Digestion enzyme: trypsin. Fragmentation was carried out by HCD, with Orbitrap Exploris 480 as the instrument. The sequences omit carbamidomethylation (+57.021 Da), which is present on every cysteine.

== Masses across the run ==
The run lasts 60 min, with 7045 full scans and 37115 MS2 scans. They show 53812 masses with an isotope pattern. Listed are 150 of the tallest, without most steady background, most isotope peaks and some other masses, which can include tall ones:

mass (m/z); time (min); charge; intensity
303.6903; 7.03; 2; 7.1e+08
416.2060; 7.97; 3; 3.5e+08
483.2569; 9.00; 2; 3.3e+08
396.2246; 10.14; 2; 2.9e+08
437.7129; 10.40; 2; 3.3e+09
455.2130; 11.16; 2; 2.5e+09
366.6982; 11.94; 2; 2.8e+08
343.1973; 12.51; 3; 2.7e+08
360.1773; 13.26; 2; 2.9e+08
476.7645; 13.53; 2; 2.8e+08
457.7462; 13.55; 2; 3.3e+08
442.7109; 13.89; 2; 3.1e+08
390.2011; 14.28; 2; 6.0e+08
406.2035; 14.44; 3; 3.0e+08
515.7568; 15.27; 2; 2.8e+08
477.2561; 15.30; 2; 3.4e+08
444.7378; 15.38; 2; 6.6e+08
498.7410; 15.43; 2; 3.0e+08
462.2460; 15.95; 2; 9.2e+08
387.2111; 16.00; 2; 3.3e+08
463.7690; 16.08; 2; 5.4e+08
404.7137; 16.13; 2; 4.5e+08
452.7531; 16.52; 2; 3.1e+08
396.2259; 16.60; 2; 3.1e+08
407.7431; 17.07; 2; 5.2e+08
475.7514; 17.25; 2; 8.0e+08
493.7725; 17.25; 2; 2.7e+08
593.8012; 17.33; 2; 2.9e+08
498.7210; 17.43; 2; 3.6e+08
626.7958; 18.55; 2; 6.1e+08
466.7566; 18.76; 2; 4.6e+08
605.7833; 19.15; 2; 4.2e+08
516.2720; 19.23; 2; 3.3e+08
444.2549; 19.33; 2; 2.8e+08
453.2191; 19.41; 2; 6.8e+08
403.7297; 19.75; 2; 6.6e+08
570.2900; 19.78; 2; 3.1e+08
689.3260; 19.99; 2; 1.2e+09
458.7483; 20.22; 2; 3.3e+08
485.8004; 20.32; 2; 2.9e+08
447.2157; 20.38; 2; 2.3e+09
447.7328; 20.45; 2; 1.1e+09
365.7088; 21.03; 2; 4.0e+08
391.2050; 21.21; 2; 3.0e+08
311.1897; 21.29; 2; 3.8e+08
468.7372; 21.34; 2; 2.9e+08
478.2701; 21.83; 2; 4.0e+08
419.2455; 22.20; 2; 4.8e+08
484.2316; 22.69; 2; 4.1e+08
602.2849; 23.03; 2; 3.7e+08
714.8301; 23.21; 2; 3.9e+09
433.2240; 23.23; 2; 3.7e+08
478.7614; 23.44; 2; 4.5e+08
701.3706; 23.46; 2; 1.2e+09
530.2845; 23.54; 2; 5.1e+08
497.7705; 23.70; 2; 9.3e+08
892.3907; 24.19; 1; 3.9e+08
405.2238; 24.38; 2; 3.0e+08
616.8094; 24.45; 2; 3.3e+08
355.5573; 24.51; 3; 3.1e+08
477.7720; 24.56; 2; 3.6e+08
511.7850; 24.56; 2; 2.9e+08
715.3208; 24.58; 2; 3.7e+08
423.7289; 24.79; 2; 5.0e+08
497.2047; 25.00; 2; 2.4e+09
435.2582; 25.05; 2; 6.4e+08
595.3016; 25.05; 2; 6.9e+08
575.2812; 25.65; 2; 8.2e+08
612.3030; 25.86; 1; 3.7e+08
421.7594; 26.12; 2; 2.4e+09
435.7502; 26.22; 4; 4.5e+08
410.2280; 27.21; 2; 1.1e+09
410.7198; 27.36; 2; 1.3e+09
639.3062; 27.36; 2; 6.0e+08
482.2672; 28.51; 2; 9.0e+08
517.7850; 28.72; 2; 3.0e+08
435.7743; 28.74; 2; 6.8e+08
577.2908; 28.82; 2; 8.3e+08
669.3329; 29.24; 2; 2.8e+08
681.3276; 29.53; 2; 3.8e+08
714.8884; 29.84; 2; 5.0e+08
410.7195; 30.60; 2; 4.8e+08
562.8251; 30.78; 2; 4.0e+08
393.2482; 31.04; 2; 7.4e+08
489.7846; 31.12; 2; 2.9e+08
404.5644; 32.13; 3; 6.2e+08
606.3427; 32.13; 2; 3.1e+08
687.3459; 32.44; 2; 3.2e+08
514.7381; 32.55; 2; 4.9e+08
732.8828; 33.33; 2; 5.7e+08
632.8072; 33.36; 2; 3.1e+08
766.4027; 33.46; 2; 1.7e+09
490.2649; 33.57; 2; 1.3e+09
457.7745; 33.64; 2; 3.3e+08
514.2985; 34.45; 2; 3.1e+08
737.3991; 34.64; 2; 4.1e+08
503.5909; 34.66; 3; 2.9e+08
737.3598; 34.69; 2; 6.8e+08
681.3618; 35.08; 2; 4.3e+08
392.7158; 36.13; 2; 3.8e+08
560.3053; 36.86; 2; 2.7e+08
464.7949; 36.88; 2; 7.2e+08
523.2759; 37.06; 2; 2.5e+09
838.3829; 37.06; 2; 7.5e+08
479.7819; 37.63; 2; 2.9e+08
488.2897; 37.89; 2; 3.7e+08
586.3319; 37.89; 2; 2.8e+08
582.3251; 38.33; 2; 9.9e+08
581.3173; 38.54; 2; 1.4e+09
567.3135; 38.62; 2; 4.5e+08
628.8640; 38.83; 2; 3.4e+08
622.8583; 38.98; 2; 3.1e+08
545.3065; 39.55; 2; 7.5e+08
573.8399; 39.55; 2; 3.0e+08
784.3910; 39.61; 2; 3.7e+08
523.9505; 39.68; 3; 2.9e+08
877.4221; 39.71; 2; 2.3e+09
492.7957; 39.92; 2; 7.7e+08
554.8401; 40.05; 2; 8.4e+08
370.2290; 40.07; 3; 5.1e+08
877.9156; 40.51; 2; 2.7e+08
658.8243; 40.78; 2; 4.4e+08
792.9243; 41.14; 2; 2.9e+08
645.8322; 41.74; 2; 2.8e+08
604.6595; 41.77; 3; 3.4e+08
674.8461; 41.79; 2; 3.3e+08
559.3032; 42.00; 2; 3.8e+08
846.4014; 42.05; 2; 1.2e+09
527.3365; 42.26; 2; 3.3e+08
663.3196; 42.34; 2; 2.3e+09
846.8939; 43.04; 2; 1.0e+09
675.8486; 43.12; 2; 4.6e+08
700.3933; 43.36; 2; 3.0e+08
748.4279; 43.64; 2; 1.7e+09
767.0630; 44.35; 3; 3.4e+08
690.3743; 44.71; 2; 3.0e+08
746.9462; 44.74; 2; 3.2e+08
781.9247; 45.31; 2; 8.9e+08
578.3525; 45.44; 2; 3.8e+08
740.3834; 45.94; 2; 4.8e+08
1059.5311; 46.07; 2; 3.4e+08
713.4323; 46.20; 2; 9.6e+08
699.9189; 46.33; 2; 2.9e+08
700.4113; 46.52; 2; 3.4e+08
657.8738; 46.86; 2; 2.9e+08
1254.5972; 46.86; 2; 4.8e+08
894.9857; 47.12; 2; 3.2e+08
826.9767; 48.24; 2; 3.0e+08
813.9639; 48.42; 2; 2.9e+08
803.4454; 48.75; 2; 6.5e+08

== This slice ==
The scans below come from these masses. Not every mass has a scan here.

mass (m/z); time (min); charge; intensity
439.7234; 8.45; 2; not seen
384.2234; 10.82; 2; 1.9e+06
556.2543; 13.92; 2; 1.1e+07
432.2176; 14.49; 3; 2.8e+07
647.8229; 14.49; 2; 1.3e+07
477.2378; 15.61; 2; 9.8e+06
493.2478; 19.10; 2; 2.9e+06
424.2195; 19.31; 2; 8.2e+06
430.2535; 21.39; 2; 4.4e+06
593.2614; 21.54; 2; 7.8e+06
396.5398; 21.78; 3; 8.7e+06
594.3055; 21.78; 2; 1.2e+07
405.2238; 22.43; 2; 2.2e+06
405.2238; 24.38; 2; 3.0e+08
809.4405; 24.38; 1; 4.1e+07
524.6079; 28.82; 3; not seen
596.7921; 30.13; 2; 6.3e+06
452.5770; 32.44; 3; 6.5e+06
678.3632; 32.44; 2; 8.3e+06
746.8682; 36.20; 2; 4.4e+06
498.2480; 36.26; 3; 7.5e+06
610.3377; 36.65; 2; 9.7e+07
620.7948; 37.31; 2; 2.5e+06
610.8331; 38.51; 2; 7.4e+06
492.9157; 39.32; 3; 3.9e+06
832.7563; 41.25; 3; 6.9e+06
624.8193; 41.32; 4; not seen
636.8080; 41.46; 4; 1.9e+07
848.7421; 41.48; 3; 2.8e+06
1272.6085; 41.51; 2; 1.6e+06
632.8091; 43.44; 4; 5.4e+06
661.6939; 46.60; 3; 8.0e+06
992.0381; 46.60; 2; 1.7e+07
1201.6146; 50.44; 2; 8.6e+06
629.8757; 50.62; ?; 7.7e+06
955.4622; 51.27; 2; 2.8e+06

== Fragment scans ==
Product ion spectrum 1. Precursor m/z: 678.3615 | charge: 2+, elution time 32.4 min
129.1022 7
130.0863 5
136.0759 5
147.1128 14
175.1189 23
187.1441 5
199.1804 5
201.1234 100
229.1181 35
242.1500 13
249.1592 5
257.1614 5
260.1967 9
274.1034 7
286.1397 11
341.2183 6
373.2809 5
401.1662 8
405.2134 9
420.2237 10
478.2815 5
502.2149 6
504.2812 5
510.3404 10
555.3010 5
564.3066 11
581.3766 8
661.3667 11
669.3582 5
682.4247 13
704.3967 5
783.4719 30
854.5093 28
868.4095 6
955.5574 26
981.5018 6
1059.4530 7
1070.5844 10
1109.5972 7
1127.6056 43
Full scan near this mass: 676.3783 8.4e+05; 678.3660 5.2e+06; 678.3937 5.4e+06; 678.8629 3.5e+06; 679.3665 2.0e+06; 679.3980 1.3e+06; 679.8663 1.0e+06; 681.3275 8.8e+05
Fragment annotation:
- y1-18, 129.1022
- y1-17, 130.0863
- y1, 147.1128
- a2, 201.1234
- b2, 229.1181
- y2, 260.1967
- int. GDT, 274.1034
- b3, 286.1397
- y3, 373.2809
- b4, 401.1662
- y9^2+, 478.2815
- b5, 502.2149
- y4, 510.3404
- y11-18^2+, 555.3010
- y11^2+, 564.3066
- y5, 581.3766
- prec-18^2+, 669.3582
- y6, 682.4247
- y7, 783.4719
- y8, 854.5093
- y9, 955.5574
- y10, 1070.5844
- y11-18, 1109.5972
- y11, 1127.6056
Candidate: DLGDTATTAHLLK
Probability correct: 0.99

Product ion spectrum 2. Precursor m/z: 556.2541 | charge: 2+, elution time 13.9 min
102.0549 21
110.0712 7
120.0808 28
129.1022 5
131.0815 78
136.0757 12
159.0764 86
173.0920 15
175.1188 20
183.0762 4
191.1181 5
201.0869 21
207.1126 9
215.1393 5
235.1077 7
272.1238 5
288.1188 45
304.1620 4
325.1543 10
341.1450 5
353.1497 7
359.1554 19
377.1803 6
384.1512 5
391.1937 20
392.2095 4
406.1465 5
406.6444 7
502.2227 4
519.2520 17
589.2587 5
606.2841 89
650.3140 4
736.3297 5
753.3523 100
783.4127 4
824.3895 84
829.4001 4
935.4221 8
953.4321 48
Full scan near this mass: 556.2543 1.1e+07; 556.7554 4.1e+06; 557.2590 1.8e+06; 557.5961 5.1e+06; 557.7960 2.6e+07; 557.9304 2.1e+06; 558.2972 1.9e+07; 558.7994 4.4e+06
Fragment annotation:
- Imm-E, 102.0549
- Imm-F, 120.0808
- a2, 131.0815
- b2, 159.0764
- int. AE-28, 173.0920
- y1, 175.1188
- int. AE-18, 183.0762
- int. AE, 201.0869
- int. FS-28, 207.1126
- int. FS, 235.1077
- int. AEA, 272.1238
- b3, 288.1188
- y2, 304.1620
- b4-18, 341.1450
- b4, 359.1554
- y6^2+, 377.1803
- y3, 391.1937
- y4-17, 502.2227
- y4, 519.2520
- y5-17, 589.2587
- y5, 606.2841
- y6-17, 736.3297
- y6, 753.3523
- y7, 824.3895
- y8-18, 935.4221
- y8, 953.4321
Candidate: SAEAFSQSER
Probability correct: 0.99

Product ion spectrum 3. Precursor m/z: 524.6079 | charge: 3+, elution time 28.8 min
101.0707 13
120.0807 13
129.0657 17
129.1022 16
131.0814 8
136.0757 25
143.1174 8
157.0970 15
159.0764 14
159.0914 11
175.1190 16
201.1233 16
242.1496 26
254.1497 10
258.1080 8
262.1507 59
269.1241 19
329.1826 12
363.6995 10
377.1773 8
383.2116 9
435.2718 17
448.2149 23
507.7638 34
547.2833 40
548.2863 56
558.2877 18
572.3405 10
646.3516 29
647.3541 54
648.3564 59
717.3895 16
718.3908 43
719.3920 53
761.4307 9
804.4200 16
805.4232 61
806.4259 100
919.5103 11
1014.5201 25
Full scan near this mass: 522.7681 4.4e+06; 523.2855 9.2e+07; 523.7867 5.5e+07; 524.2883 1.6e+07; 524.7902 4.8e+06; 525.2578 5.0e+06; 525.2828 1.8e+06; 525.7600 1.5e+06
Fragment annotation:
- a2, 129.1022
- b2, 157.0970
- y1, 175.1190
- y9^2+, 507.7638
- y10^2+, 558.2877
- y9, 1014.5201
Candidate: VGAEVTPEDAKDLAR isolated at M+1
Probability correct: 0.80

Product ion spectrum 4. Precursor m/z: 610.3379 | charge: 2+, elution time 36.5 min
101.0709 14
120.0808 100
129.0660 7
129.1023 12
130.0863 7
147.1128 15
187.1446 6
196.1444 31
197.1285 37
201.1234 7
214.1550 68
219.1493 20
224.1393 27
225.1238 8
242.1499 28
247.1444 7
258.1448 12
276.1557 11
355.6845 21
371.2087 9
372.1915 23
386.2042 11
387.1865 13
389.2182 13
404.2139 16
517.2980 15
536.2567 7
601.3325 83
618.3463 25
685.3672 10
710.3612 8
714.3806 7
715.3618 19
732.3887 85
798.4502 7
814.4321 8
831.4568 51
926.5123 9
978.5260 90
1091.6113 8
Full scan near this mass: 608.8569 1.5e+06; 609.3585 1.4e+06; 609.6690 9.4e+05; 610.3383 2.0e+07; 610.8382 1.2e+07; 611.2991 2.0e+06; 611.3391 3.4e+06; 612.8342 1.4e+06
Fragment annotation:
- a1, 101.0709
- Imm-F, 120.0808
- y1-18, 129.1023
- y1-17, 130.0863
- y1, 147.1128
- a2, 214.1550
- int. FV-28, 219.1493
- b2-18, 224.1393
- b2-17, 225.1238
- b2, 242.1499
- int. FV, 247.1444
- y2-18, 258.1448
- y2, 276.1557
- b3-18, 371.2087
- b3-17, 372.1915
- y3-18, 386.2042
- y3-17, 387.1865
- b3, 389.2182
- y3, 404.2139
- y4, 517.2980
- prec-18^2+, 601.3325
- y5, 618.3463
- b6-18, 685.3672
- y6-18, 714.3806
- y6-17, 715.3618
- y6, 732.3887
- b7-18, 798.4502
- y7-17, 814.4321
- y7, 831.4568
- b8-18, 926.5123
- y8, 978.5260
- y9, 1091.6113
Candidate: QLFVNTLQEK
Probability correct: 0.99

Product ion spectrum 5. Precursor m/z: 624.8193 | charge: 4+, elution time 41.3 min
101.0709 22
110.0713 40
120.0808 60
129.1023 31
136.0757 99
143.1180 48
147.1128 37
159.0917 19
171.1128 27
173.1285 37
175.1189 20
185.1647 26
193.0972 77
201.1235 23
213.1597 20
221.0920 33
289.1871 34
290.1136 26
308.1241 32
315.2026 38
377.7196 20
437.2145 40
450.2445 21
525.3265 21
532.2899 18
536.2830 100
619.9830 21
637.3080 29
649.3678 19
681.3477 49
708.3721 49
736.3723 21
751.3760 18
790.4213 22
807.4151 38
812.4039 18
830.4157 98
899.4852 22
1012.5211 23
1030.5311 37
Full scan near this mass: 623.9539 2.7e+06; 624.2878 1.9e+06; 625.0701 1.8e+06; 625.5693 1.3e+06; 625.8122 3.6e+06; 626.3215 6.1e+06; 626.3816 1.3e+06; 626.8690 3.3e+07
Fragment annotation:
- Imm-H, 110.0713
- y1-18, 129.1023
- Imm-Y, 136.0757
- y1, 147.1128
- y2-17, 201.1235
- y3, 315.2026
- b4, 437.2145
- b5, 536.2830
- b6, 649.3678
- y12^2+, 681.3477
- y19^2+, 1030.5311
Candidate: HAVEVLGSDNILLCHATSTYPAK
Probability correct: 0.90

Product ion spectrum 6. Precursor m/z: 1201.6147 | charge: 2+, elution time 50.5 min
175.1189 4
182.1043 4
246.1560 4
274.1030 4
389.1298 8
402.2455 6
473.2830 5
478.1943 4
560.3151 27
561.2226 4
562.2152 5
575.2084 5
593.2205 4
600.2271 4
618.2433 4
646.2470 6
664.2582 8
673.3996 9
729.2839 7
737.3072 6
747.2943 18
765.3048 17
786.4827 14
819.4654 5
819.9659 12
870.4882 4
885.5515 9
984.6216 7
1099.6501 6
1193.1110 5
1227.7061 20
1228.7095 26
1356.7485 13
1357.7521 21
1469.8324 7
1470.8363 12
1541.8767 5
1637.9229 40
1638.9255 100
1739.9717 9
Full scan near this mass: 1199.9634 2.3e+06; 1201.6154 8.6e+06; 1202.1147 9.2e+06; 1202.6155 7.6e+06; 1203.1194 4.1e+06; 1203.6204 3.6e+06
Fragment annotation:
- y1, 175.1189
- y2, 246.1560
- int. SGE, 274.1030
- int. SGED, 389.1298
- y4, 402.2455
- y5, 473.2830
- b5, 478.1943
- y6, 560.3151
- b6-18, 575.2084
- b6, 593.2205
- b7-18, 646.2470
- b7, 664.2582
- y7, 673.3996
- a8, 737.3072
- b8-18, 747.2943
- b8, 765.3048
- y8, 786.4827
- y17^2+, 819.4654
- y9, 885.5515
- y10, 984.6216
- y11, 1099.6501
- prec-17^2+, 1193.1110
- y13, 1227.7061
- y13 isotope, 1228.7095
- y14, 1356.7485
- y14 isotope, 1357.7521
- y15, 1469.8324
- y17, 1637.9229
Candidate: GFSGEDATPALEGADVVLISAGVAR
Probability correct: 0.99

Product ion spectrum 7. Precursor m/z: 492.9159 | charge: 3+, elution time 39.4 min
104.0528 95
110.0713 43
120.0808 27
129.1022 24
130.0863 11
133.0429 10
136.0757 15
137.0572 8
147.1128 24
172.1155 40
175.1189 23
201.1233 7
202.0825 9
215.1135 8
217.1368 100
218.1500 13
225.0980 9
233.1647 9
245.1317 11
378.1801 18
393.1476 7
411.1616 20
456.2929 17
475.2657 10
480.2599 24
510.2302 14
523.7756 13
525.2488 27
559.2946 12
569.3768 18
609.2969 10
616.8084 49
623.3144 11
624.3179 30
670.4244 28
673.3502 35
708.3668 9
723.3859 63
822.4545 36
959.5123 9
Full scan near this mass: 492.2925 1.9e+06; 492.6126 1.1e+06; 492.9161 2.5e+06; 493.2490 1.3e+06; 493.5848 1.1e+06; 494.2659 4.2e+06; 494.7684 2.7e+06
Fragment annotation:
- Imm-M, 104.0528
- Imm-H, 110.0713
- Imm-F, 120.0808
- y1-18, 129.1022
- y1-17, 130.0863
- Imm-C(cam), 133.0429
- y1, 147.1128
- y2-17, 201.1233
- a2, 217.1368
- y2, 218.1500
- int. SH, 225.0980
- b2, 245.1317
- y3, 378.1801
- int. DASH, 411.1616
- y8^2+, 480.2599
- y9^2+, 523.7756
- y4, 525.2488
- y10^2+, 559.2946
- y11^2+, 616.8084
- y5, 624.3179
- y12^2+, 673.3502
- y6, 723.3859
- y7, 822.4545
- y8, 959.5123
Candidate: MLDASHVVVFCAK
Probability correct: 0.99

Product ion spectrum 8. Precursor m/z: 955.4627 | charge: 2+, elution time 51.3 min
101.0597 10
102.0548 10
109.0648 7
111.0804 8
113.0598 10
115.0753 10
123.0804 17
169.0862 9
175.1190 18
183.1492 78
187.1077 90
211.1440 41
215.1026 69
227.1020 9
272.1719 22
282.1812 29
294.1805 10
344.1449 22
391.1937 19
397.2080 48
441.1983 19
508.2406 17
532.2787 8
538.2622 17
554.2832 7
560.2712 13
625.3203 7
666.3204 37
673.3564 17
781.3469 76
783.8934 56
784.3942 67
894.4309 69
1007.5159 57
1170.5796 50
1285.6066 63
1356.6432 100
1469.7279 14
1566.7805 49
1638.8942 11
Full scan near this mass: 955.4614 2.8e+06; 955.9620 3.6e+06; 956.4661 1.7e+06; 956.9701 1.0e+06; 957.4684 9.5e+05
Fragment annotation:
- Imm-E, 102.0548
- y1, 175.1190
- int. PI-28, 183.1492
- a2, 187.1077
- int. PI, 211.1440
- b2, 215.1026
- int. EP, 227.1020
- int. PIA, 282.1812
- b3, 344.1449
- y3, 391.1937
- int. PIAD, 397.2080
- b4, 441.1983
- y4, 538.2622
- b5, 554.2832
- int. PIADY, 560.2712
- b6, 625.3203
- y5, 666.3204
- int. PIADYL, 673.3564
- y6, 781.3469
- y13^2+, 783.8934
- y13^2+ isotope, 784.3942
- y7, 894.4309
- y8, 1007.5159
- y9, 1170.5796
- y10, 1285.6066
- y11, 1356.6432
- y12, 1469.7279
- y13, 1566.7805
Candidate: DVEPIADYLIDQFSER
Probability correct: 0.99

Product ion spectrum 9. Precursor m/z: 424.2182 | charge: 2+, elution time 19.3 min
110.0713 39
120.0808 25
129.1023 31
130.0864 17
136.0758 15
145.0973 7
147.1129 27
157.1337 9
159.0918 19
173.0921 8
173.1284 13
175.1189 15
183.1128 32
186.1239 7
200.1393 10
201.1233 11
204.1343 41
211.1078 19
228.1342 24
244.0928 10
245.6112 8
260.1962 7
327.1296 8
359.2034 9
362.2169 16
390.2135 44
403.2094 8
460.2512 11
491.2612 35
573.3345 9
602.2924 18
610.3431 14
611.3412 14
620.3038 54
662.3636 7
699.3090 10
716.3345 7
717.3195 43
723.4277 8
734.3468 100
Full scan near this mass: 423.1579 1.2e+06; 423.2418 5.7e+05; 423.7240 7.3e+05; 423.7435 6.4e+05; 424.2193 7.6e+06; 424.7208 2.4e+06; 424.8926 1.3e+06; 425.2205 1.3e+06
Fragment annotation:
- y1-18, 129.1023
- y1-17, 130.0864
- y1, 147.1129
- Imm-W, 159.0918
- y2-18, 186.1239
- a2, 200.1393
- y2, 204.1343
- b2-17, 211.1078
- b2, 228.1342
- int. NE, 244.0928
- y3, 390.2135
- y4, 491.2612
- y5-18, 602.2924
- y5, 620.3038
- y6-18, 716.3345
- y6-17, 717.3195
- y6, 734.3468
Candidate: LNETWGK
Probability correct: 0.99

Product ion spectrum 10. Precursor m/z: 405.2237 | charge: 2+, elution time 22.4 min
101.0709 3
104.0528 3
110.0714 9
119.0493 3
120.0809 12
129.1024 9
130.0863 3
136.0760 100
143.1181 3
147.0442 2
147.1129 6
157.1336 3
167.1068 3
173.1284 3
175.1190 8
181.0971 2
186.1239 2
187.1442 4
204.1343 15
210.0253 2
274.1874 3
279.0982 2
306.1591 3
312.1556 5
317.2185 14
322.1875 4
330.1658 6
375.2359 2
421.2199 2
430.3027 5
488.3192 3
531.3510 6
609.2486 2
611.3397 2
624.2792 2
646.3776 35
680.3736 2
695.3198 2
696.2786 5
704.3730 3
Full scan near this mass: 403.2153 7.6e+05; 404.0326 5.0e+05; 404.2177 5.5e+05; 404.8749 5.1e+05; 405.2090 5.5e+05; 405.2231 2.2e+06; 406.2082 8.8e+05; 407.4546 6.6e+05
Fragment annotation:
- y1-18, 129.1024
- y1-17, 130.0863
- Imm-Y, 136.0760
- y1, 147.1129
- y2-18, 186.1239
- y2, 204.1343
- b2, 279.0982
- int. DTI-18, 312.1556
- y3, 317.2185
- int. DTI, 330.1658
- y4, 430.3027
- y5, 531.3510
- y6, 646.3776
Candidate: YDTILGK
Probability correct: 0.99

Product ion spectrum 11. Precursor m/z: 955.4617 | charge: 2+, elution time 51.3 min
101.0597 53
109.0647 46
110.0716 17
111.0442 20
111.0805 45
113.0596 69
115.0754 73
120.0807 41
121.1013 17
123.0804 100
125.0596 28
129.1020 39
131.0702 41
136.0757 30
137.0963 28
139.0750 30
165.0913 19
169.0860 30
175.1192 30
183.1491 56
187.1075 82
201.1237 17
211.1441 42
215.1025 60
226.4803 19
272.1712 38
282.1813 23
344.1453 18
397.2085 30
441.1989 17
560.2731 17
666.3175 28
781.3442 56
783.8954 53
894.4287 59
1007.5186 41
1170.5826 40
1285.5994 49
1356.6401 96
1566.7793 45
Same precursor as scan 8 and at about the same time. Recurring here: that scan's y6, y7, y8, y9, y10, y11, y13 and y13^2+.
Fragment annotation:
- Imm-F, 120.0807
- Imm-Y, 136.0757
- y1, 175.1192
- int. PI-28, 183.1491
- a2, 187.1075
- int. PI, 211.1441
- b2, 215.1025
- int. PIA, 282.1813
- b3, 344.1453
- int. PIAD, 397.2085
- b4, 441.1989
- int. PIADY, 560.2731
- y5, 666.3175
- y6, 781.3442
- y13^2+, 783.8954
- y7, 894.4287
- y8, 1007.5186
- y9, 1170.5826
- y10, 1285.5994
- y11, 1356.6401
- y13, 1566.7793
Candidate: DVEPIADYLIDQFSER
Probability correct: 0.99

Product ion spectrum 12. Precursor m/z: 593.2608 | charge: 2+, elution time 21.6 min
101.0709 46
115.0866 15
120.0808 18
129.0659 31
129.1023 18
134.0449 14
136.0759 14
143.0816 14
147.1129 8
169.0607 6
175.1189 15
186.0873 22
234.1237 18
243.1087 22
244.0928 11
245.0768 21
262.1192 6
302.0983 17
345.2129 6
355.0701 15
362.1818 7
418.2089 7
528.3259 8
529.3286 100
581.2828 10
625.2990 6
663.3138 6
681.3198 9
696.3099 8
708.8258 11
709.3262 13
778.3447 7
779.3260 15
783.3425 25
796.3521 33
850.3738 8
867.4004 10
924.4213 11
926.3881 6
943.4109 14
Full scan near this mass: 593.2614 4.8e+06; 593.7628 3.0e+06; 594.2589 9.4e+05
Fragment annotation:
- a2, 101.0709
- Imm-F, 120.0808
- b2, 129.0659
- y1, 134.0449
- Imm-Y, 136.0759
- int. AN, 186.0873
- int. NF-28, 234.1237
- b3, 243.1087
- y2-18, 244.0928
- y2-17, 245.0768
- int. NF, 262.1192
- y3-17, 302.0983
- y6-18, 663.3138
- y6, 681.3198
- b7-18, 778.3447
- b8-17, 850.3738
- b8, 867.4004
- b9, 924.4213
- y8-17, 926.3881
- y8, 943.4109
Candidate: GANFDKYAGQD
Probability correct: 0.99

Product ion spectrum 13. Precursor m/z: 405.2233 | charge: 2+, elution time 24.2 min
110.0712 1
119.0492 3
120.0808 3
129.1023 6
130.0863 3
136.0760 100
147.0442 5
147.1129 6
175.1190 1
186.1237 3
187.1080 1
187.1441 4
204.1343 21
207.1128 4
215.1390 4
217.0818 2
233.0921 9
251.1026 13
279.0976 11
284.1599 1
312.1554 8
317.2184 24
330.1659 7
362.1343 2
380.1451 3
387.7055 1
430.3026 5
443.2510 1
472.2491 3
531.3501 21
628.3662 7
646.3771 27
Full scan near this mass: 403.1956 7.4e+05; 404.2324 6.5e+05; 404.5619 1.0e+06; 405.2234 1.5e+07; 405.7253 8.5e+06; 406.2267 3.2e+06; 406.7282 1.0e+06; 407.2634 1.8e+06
Same precursor as scan 10, but 2 min later. Shared peaks include that scan's b2, y1, y2, y3, y4, y5 and y6.
Fragment annotation:
- y1-18, 129.1023
- y1-17, 130.0863
- Imm-Y, 136.0760
- y1, 147.1129
- y2-18, 186.1237
- y2-17, 187.1080
- int. TI-28, 187.1441
- y2, 204.1343
- int. TI, 215.1390
- int. DT, 217.0818
- a2, 251.1026
- b2, 279.0976
- int. DTI-18, 312.1554
- y3, 317.2184
- int. DTI, 330.1659
- b3-18, 362.1343
- b3, 380.1451
- y4, 430.3026
- int. DTIL, 443.2510
- y5, 531.3501
- y6-18, 628.3662
- y6, 646.3771
Candidate: YDTILGK
Probability correct: 0.99

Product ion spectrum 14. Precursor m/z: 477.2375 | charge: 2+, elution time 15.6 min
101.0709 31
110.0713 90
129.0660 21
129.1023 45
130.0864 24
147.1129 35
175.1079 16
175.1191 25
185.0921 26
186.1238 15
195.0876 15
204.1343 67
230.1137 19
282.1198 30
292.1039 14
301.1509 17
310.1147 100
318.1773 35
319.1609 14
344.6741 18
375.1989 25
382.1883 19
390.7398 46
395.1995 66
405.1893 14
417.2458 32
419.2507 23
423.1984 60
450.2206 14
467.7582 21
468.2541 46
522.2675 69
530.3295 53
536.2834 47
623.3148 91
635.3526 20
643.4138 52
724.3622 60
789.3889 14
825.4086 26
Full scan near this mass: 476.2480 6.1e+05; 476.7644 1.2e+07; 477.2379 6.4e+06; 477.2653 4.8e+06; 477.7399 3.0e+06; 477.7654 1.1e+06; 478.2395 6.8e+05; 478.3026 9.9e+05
Fragment annotation:
- a2, 101.0709
- b2, 129.0660
- y1, 175.1191
- b3, 230.1137
- y3, 375.1989
- y4, 522.2675
- y5, 623.3148
- y6, 724.3622
- y7, 825.4086
Candidate: GATTTFAER
Probability correct: 0.99
Another precursor seems to contribute: DGHLIVNGK (2+, m/z 476.76): y1 147.1129, y2 204.1343, b3 310.1147, y3 318.1773, y4 417.2458, b4 423.1984, y5 530.3295, b5 536.2834, b6 635.3526, y6 643.4138

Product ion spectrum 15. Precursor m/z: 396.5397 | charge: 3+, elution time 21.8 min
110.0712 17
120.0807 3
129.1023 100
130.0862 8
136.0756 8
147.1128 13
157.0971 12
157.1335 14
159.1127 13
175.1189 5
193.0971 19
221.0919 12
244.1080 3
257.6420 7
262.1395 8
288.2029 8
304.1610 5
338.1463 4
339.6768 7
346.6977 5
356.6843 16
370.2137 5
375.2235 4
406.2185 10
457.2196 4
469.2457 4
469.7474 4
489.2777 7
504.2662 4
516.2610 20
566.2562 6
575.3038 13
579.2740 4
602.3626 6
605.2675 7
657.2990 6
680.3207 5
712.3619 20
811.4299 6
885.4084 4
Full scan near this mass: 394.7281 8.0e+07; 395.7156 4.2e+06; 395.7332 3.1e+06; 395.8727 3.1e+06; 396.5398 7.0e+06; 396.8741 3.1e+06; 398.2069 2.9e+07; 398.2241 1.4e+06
Fragment annotation:
- Imm-H, 110.0712
- a2, 129.1023
- y1-17, 130.0862
- Imm-Y, 136.0756
- y1, 147.1128
- b2, 157.0971
- int. GY-28, 193.0971
- int. GY, 221.0919
- y2, 262.1395
- int. HAE, 338.1463
- y6^2+, 356.6843
- y3, 375.2235
- y7^2+, 406.2185
- int. GYVH, 457.2196
- y4, 504.2662
- y9^2+, 516.2610
- y5, 575.3038
- y6, 712.3619
- y7, 811.4299
Candidate: GVGYVHAEIDK
Probability correct: 0.99

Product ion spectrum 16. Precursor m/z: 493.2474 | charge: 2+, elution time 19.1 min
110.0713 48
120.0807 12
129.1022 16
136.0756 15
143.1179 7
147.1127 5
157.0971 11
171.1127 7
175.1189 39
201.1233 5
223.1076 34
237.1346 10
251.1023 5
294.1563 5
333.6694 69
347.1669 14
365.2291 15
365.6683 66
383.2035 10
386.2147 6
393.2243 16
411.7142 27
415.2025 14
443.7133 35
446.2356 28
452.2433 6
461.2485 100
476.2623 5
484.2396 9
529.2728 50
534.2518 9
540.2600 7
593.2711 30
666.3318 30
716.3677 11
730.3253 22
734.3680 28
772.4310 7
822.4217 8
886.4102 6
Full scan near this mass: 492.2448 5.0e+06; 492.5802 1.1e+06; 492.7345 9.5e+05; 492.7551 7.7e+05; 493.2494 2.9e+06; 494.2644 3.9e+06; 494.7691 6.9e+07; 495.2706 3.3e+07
Fragment annotation:
- Imm-H, 110.0713
- a2, 129.1022
- b2, 157.0971
- y1, 175.1189
- int. VH, 237.1346
- int. GVH, 294.1563
- y6-64^2+, 333.6694
- y3, 347.1669
- a4, 365.2291
- y6^2+, 365.6683
- y7-64^2+, 383.2035
- b4, 393.2243
- y8-64^2+, 411.7142
- y7^2+, 415.2025
- y8^2+, 443.7133
- y4, 446.2356
- prec-64^2+, 461.2485
- b5-64, 476.2623
- prec-18^2+, 484.2396
- y5-64, 529.2728
- b5, 540.2600
- y5, 593.2711
- y6-64, 666.3318
- y6, 730.3253
- y8-64, 822.4217
Candidate: VGVHM[+15.9949]VGDR
Probability correct: 0.99

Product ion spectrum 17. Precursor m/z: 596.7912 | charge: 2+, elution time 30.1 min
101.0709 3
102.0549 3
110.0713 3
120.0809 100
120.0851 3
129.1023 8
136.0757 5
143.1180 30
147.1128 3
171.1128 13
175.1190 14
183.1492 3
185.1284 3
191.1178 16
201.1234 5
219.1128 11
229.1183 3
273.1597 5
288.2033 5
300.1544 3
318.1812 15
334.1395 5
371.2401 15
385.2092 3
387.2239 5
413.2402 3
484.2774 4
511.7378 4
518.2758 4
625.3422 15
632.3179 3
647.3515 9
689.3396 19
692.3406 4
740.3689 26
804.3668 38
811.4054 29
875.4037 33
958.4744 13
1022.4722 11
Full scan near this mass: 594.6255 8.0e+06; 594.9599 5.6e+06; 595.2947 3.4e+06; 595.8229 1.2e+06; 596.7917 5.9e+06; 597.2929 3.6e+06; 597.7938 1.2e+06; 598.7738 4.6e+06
Fragment annotation:
- Imm-F, 120.0809
- a2, 143.1180
- b2, 171.1128
- y1, 175.1190
- int. FA-28, 191.1178
- int. FA, 219.1128
- b3, 318.1812
- int. FAD, 334.1395
- y3, 371.2401
- y9^2+, 511.7378
- y4, 518.2758
- y6-64, 625.3422
- y5, 632.3179
- y6, 689.3396
- y7-64, 740.3689
- y7, 804.3668
- y8-64, 811.4054
- y8, 875.4037
- y9-64, 958.4744
- y9, 1022.4722
Candidate: GLFADGNM[+15.9949]PVR
Probability correct: 0.99

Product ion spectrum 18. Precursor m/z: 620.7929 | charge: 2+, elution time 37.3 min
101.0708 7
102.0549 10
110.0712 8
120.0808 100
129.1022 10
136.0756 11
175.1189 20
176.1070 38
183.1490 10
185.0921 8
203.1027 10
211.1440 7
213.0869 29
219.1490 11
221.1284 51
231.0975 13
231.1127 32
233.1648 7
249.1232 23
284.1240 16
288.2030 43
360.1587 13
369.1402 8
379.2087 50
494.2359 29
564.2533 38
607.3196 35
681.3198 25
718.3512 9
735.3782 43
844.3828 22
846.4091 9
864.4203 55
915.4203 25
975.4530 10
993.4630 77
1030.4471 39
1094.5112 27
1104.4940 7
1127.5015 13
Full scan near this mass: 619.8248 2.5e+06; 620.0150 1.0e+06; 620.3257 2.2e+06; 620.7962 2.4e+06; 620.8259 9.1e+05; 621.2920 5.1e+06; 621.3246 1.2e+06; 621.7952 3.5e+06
Fragment annotation:
- Imm-Y, 136.0756
- y1, 175.1189
- a2, 183.1490
- b2, 211.1440
- int. PDA, 284.1240
- y2, 288.2030
- y9^2+, 564.2533
- y5, 681.3198
- y6, 844.3828
- y7, 915.4203
- y8, 1030.4471
- y9, 1127.5015
Candidate: LPDAYYDDLR
Probability correct: 0.99

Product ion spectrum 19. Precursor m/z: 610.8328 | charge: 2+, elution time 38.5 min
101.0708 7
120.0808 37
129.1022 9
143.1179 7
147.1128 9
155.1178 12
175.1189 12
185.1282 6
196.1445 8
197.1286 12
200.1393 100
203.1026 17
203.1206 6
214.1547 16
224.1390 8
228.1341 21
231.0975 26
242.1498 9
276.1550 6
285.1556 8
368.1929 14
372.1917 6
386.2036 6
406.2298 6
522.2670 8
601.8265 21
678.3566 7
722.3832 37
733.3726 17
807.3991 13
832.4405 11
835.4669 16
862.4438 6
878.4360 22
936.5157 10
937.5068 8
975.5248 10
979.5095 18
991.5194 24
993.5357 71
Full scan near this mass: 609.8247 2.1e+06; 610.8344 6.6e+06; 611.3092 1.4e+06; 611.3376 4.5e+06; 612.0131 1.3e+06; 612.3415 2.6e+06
Relative to scan 4, this peptide measures about 0.99 Da heavier. Shared peaks include scan 4's b2, y1 and y2. Moved by the same mass: scan 4's y6 to 733.3726, y7 to 832.4405, y8 to 979.5095.
Fragment annotation:
- a1, 101.0708
- Imm-F, 120.0808
- y1-18, 129.1022
- y1, 147.1128
- a2, 214.1547
- b2-18, 224.1390
- b2, 242.1498
- y2, 276.1550
- b3-17, 372.1917
- y3-18, 386.2036
- prec-18^2+, 601.8265
- y6, 733.3726
- y7, 832.4405
- y8, 979.5095
Candidate: QLFVN[+0.9840]TLQEK
Probability correct: 0.80
Other possibilities: QLFVNTLQ[+0.9840]EK, probability 0.05
These differ only in where the modification sits.

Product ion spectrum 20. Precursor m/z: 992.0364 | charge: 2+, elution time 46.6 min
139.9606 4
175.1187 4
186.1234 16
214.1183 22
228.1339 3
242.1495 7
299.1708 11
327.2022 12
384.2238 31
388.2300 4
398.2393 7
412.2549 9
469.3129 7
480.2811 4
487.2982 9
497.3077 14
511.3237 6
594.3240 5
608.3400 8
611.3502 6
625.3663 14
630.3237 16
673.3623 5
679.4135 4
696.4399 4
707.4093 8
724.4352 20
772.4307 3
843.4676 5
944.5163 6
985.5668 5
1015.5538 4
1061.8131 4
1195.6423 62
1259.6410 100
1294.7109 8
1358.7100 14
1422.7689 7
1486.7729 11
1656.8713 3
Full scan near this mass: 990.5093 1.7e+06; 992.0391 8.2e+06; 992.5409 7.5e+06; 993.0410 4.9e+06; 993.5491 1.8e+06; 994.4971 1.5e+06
Fragment annotation:
- y1, 175.1187
- a2, 186.1234
- b2, 214.1183
- int. QV, 228.1339
- int. IQ, 242.1495
- int. GIQ, 299.1708
- b3, 327.2022
- b4, 384.2238
- y4, 388.2300
- int. GIQV, 398.2393
- int. LGIQ, 412.2549
- a5, 469.3129
- b5-17, 480.2811
- y5, 487.2982
- b5, 497.3077
- b6-17, 608.3400
- b6, 625.3663
- y13^2+, 630.3237
- y7, 673.3623
- a7, 696.4399
- b7-17, 707.4093
- b7, 724.4352
- y8, 772.4307
- y9, 843.4676
- y10, 944.5163
- y11, 1015.5538
- y13-64, 1195.6423
- y13, 1259.6410
- y14-64, 1294.7109
- y14, 1358.7100
- y15-64, 1422.7689
- y15, 1486.7729
- y17, 1656.8713
Candidate: NVLGIQVPM[+15.9949]ATAVADVAAAR
Probability correct: 0.99

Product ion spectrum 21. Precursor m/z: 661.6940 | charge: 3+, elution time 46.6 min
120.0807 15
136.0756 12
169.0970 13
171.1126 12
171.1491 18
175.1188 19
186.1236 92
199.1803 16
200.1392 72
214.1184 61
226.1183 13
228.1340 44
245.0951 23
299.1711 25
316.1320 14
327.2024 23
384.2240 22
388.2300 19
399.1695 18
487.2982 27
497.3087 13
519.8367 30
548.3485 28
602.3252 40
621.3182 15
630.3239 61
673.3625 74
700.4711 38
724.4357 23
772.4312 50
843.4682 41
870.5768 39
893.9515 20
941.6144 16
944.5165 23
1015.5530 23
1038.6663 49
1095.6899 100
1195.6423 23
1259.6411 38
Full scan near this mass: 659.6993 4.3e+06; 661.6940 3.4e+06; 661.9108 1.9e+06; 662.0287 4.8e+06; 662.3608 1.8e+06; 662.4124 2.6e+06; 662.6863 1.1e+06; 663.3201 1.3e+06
The same neutral mass as scan 20, at another charge and at about the same time. Recurring here: that scan's y5, y7, y8, y9, y10, y11, y13 and y13^2+.
Fragment annotation:
- int. LG, 171.1126
- y1, 175.1188
- a2, 186.1236
- b2, 214.1184
- int. PM[+15.9949], 245.0951
- int. GIQ, 299.1711
- int. PM[+15.9949]A, 316.1320
- b3, 327.2024
- b4, 384.2240
- y4, 388.2300
- y5, 487.2982
- b5, 497.3087
- y6, 602.3252
- y13-18^2+, 621.3182
- y13^2+, 630.3239
- y7, 673.3625
- b7, 724.4357
- y8, 772.4312
- y9, 843.4682
- y10, 944.5165
- y11, 1015.5530
- y13-64, 1195.6423
- y13, 1259.6411
Candidate: NVLGIQVPM[+15.9949]ATAVADVAAAR
Probability correct: 0.99
Another precursor seems to contribute: NIGPAGLTIVIVR (2+, m/z 661.91): b2 228.1340, y6 700.4711, y8 870.5768, y9 941.6144, y10 1038.6663, y11 1095.6899

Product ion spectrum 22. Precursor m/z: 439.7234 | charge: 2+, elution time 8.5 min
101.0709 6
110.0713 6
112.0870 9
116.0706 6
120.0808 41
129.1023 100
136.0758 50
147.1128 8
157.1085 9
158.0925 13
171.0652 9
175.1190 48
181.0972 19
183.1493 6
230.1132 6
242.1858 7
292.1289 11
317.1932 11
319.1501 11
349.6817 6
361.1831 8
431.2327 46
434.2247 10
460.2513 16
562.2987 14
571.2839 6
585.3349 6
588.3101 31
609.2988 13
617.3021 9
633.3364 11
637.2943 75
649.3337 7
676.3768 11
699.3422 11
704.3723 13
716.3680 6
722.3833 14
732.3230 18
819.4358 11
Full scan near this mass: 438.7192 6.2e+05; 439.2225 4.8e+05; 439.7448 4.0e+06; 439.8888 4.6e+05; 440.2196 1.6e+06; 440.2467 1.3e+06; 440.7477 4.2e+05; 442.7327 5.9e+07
Fragment annotation: -
Candidate: no confident match

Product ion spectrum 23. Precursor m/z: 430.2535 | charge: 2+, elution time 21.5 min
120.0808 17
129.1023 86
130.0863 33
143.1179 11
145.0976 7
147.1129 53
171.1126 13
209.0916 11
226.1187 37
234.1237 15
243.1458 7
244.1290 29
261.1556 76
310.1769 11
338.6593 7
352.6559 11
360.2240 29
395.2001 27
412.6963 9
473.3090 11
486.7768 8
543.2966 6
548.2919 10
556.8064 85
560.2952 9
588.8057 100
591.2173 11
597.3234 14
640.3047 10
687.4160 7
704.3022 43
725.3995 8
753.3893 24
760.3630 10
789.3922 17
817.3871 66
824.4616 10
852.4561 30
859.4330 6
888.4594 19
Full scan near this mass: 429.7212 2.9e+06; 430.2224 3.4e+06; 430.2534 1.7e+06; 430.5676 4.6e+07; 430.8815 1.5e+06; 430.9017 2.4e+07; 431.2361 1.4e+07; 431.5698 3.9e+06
Fragment annotation: -
Candidate: unassigned

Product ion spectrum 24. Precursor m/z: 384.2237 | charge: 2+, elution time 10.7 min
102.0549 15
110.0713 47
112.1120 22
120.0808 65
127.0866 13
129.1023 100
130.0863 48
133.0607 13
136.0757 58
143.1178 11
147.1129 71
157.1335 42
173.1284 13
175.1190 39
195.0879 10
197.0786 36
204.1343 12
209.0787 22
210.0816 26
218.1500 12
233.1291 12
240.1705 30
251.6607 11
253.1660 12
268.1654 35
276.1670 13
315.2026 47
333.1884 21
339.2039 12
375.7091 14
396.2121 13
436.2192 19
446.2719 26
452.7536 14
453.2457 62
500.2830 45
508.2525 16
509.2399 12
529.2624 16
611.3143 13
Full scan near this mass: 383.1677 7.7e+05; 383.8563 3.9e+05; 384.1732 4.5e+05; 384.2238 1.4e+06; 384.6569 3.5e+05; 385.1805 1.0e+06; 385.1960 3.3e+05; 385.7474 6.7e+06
Fragment annotation:
- a1, 112.1120
- y1-18, 129.1023
- y1-17, 130.0863
- y1, 147.1129
- y2, 218.1500
- a2, 240.1705
- b2, 268.1654
- y3, 315.2026
- b3, 339.2039
- prec-17^2+, 375.7091
- b4-17, 436.2192
- b4, 453.2457
- y5, 500.2830
- y6-17, 611.3143
Candidate: [+26.0157]-LQANPAK
Probability correct: 0.90

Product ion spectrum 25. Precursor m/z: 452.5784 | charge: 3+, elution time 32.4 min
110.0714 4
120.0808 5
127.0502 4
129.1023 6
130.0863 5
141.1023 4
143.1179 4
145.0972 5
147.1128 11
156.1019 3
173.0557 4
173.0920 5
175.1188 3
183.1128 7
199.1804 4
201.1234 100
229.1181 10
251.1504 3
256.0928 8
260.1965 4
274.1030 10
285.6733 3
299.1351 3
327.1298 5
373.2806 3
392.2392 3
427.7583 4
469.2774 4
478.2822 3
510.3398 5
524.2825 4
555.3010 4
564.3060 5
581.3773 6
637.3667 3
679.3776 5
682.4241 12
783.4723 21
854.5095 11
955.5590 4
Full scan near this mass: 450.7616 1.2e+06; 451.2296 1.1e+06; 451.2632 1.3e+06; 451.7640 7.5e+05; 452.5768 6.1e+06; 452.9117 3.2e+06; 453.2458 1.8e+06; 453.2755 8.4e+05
Same neutral mass as scan 1, at another charge and at about the same time. Shared peaks include that scan's y4, y5, y6, y7, y8, y9, y9^2+ and y11^2+.
Fragment annotation:
- Imm-H, 110.0714
- y1-18, 129.1023
- y1-17, 130.0863
- int. TA-28, 145.0972
- y1, 147.1128
- int. GD, 173.0557
- int. TA, 173.0920
- a2, 201.1234
- b2, 229.1181
- int. HL, 251.1504
- int. GDT-18, 256.0928
- y2, 260.1965
- int. GDT, 274.1030
- y3, 373.2806
- y7^2+, 392.2392
- y8^2+, 427.7583
- y9-18^2+, 469.2774
- y9^2+, 478.2822
- y4, 510.3398
- y11-18^2+, 555.3010
- y11^2+, 564.3060
- y5, 581.3773
- y6, 682.4241
- y7, 783.4723
- y8, 854.5095
- y9, 955.5590
Candidate: DLGDTATTAHLLK
Probability correct: 0.99

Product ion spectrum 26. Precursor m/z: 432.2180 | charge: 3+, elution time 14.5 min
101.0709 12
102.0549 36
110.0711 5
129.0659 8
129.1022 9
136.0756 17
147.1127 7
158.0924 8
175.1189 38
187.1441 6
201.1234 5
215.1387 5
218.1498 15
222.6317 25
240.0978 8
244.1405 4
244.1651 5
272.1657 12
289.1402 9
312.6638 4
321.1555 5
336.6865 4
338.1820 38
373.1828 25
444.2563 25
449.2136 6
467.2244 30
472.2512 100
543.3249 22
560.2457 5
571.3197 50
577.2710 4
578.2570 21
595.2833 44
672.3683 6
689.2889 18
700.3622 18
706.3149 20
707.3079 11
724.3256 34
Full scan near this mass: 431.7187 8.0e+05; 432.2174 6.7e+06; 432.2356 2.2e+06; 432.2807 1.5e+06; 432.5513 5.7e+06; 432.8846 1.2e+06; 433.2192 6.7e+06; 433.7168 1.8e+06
Fragment annotation:
- Imm-Q, 101.0709
- Imm-E, 102.0549
- Imm-Y, 136.0756
- y1-17, 158.0924
- y1, 175.1189
- b2, 244.1405
- y4-18^2+, 289.1402
- y2-17, 321.1555
- y2, 338.1820
- b3, 373.1828
- a4, 444.2563
- y3-18, 449.2136
- y3, 467.2244
- b4, 472.2512
- a5, 543.3249
- b5, 571.3197
- y4-18, 577.2710
- y4-17, 578.2570
- y4, 595.2833
- a6, 672.3683
- b6, 700.3622
- y5-18, 706.3149
- y5, 724.3256
Candidate: SREVVEQEYR
Probability correct: 0.99

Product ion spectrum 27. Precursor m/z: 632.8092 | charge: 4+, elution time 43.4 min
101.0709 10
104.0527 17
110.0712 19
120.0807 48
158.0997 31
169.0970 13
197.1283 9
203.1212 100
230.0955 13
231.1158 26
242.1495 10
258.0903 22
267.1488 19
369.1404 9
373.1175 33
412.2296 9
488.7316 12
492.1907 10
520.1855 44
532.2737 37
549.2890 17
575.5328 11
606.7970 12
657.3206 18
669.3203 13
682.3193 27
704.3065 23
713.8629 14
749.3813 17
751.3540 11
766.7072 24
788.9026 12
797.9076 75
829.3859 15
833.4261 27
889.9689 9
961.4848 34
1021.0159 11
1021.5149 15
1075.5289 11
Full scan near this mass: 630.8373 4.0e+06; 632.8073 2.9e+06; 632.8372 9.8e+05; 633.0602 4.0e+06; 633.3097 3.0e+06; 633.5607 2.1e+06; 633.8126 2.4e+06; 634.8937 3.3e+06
Fragment annotation:
- Imm-Q, 101.0709
- Imm-M, 104.0527
- Imm-H, 110.0712
- Imm-F, 120.0807
- int. AP, 169.0970
- int. VP, 197.1283
- a2, 203.1212
- int. PC-28, 230.0955
- b2, 231.1158
- int. PC, 258.0903
- int. PCD, 373.1175
- y3, 412.2296
- int. PCDF, 520.1855
- y14^3+, 532.2737
- y4, 549.2890
- y10^2+, 606.7970
- y11^2+, 657.3206
- int. PCDFIA, 704.3065
- y12^2+, 713.8629
- y13^2+, 749.3813
- y6, 751.3540
- y20^3+, 766.7072
- y14-18^2+, 788.9026
- y14^2+, 797.9076
- y15^2+, 833.4261
- y16^2+, 889.9689
- y8, 961.4848
- y18^2+, 1021.0159
- y18^2+ isotope, 1021.5149
- y9, 1075.5289
Candidate: MVPCDFIAPAITHNPLSDHHQK
Probability correct: 0.99

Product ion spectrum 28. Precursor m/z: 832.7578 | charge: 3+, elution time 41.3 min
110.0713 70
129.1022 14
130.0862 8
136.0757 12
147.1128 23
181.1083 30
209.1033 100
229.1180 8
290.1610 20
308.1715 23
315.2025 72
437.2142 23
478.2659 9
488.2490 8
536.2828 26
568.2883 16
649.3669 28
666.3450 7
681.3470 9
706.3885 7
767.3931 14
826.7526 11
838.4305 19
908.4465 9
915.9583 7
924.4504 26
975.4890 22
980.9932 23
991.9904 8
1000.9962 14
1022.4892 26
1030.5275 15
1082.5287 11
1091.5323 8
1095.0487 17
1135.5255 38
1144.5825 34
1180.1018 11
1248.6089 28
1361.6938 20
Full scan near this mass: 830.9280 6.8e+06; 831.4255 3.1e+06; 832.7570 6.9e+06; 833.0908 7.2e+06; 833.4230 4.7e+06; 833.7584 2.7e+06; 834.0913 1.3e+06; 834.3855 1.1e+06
The same neutral mass as scan 5, in a different charge state and at about the same time. Recurring here: scan 5's b4, b5, b6, y1, y3, y12^2+ and y19^2+.
Fragment annotation:
- Imm-H, 110.0713
- y1-18, 129.1022
- y1-17, 130.0862
- Imm-Y, 136.0757
- y1, 147.1128
- a2, 181.1083
- b2, 209.1033
- int. VE, 229.1180
- y5^2+, 290.1610
- b3, 308.1715
- y3, 315.2025
- b4, 437.2142
- y4, 478.2659
- y9^2+, 488.2490
- b5, 536.2828
- b11^2+, 568.2883
- b6, 649.3669
- y6, 666.3450
- y12^2+, 681.3470
- b7, 706.3885
- y7, 767.3931
- prec-18^3+, 826.7526
- y8, 838.4305
- b9, 908.4465
- b17^2+, 915.9583
- y17^2+, 924.4504
- y9, 975.4890
- y18^2+, 980.9932
- b19-18^2+, 1000.9962
- b10, 1022.4892
- y19^2+, 1030.5275
- b20-18^2+, 1082.5287
- b20^2+, 1091.5323
- y20^2+, 1095.0487
- y10, 1135.5255
- y21^2+, 1144.5825
- y22^2+, 1180.1018
- y11, 1248.6089
- y12, 1361.6938
Candidate: HAVEVLGSDNILLCHATSTYPAK
Probability correct: 0.99

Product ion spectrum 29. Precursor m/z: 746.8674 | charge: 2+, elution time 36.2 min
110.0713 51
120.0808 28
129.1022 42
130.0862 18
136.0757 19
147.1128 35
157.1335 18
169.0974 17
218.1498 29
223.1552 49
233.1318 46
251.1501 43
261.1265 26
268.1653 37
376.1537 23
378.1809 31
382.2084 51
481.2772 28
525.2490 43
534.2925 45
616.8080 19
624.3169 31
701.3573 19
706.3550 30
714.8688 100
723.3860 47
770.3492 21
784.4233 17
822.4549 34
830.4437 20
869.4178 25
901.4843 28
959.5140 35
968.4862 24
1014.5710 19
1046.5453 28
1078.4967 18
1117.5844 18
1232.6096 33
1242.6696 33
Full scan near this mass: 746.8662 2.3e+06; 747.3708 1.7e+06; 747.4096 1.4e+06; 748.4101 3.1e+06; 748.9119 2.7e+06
Against scan 7, this peptide measures about 15.99 Da heavier. The peaks in common include scan 7's y2, y3, y4, y5, y6, y7, y8 and y11^2+. Shifted by that mass: that scan's b2 to 261.1265.
Fragment annotation:
- Imm-H, 110.0713
- Imm-F, 120.0808
- y1-18, 129.1022
- y1-17, 130.0862
- y1, 147.1128
- y2, 218.1498
- a2, 233.1318
- b2, 261.1265
- b3, 376.1537
- y3, 378.1809
- y4, 525.2490
- y11^2+, 616.8080
- y5, 624.3169
- y6-17, 706.3550
- prec-64^2+, 714.8688
- y6, 723.3860
- b7, 770.3492
- y7, 822.4549
- b8, 869.4178
- y8, 959.5140
- b9, 968.4862
- y9, 1046.5453
- y10, 1117.5844
- y11, 1232.6096
Candidate: M[+15.9949]LDASHVVVFCAK
Probability correct: 0.99

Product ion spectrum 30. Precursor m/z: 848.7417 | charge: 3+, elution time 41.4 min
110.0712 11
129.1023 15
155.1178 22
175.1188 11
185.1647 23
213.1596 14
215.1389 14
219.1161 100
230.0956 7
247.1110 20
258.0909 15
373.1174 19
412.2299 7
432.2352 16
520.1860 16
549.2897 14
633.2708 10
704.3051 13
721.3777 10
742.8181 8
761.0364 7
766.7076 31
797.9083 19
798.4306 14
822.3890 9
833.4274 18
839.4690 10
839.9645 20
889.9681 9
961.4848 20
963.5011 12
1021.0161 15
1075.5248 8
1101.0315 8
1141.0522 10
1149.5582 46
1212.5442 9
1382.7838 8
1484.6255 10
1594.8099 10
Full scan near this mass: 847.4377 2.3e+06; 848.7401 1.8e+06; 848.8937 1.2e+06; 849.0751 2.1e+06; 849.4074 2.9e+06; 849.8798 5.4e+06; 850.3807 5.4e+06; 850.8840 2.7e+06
Against scan 27, the neutral mass is about 16.00 Da heavier. Shared peaks include that scan's y4, y8, y9, y14^2+, y15^2+, y16^2+, y18^2+ and y20^3+. Moved by the same mass: that scan's b2 to 247.1110.
Fragment annotation:
- Imm-H, 110.0712
- y1-18, 129.1023
- int. IT, 215.1389
- a2, 219.1161
- int. PC-28, 230.0956
- b2, 247.1110
- int. PC, 258.0909
- int. PCD, 373.1174
- y3, 412.2299
- int. PCDF, 520.1860
- y4, 549.2897
- int. PCDFI, 633.2708
- int. PCDFIA, 704.3051
- y20^3+, 766.7076
- y14^2+, 797.9083
- y15^2+, 833.4274
- y16^2+, 889.9681
- y8, 961.4848
- y17^2+, 963.5011
- y18^2+, 1021.0161
- y9, 1075.5248
- y19^2+, 1101.0315
- y20-17^2+, 1141.0522
- y20^2+, 1149.5582
- y14, 1594.8099
Candidate: M[+15.9949]VPCDFIAPAITHNPLSDHHQK
Probability correct: 0.99

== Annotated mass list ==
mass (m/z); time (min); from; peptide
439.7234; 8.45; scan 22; unassigned
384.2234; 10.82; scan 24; [+26.0157]-LQANPAK
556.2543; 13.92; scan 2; SAEAFSQSER
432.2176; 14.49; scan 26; SREVVEQEYR
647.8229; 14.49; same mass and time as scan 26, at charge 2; SREVVEQEYR
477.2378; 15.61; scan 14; GATTTFAER
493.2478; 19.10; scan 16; VGVHM[+15.9949]VGDR
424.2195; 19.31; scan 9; LNETWGK
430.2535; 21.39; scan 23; unassigned
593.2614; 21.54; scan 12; GANFDKYAGQD
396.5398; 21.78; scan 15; GVGYVHAEIDK
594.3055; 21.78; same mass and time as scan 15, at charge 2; GVGYVHAEIDK
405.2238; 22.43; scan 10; YDTILGK
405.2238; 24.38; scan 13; YDTILGK
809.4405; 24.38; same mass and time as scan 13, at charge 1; YDTILGK
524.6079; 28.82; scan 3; VGAEVTPEDAKDLAR isolated at M+1 (uncertain)
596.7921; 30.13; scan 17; GLFADGNM[+15.9949]PVR
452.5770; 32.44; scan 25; DLGDTATTAHLLK
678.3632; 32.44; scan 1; DLGDTATTAHLLK
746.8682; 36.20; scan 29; M[+15.9949]LDASHVVVFCAK
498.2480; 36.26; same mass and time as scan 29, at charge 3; M[+15.9949]LDASHVVVFCAK
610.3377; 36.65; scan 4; QLFVNTLQEK
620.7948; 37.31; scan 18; LPDAYYDDLR
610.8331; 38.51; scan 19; QLFVN[+0.9840]TLQEK (site uncertain)
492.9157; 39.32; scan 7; MLDASHVVVFCAK
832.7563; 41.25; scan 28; HAVEVLGSDNILLCHATSTYPAK
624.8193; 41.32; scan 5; HAVEVLGSDNILLCHATSTYPAK
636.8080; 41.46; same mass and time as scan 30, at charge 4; M[+15.9949]VPCDFIAPAITHNPLSDHHQK
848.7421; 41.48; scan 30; M[+15.9949]VPCDFIAPAITHNPLSDHHQK
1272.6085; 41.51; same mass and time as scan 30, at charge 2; M[+15.9949]VPCDFIAPAITHNPLSDHHQK
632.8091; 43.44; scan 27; MVPCDFIAPAITHNPLSDHHQK
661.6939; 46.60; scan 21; NVLGIQVPM[+15.9949]ATAVADVAAAR
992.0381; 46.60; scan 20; NVLGIQVPM[+15.9949]ATAVADVAAAR
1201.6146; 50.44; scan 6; GFSGEDATPALEGADVVLISAGVAR
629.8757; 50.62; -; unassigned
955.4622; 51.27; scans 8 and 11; DVEPIADYLIDQFSER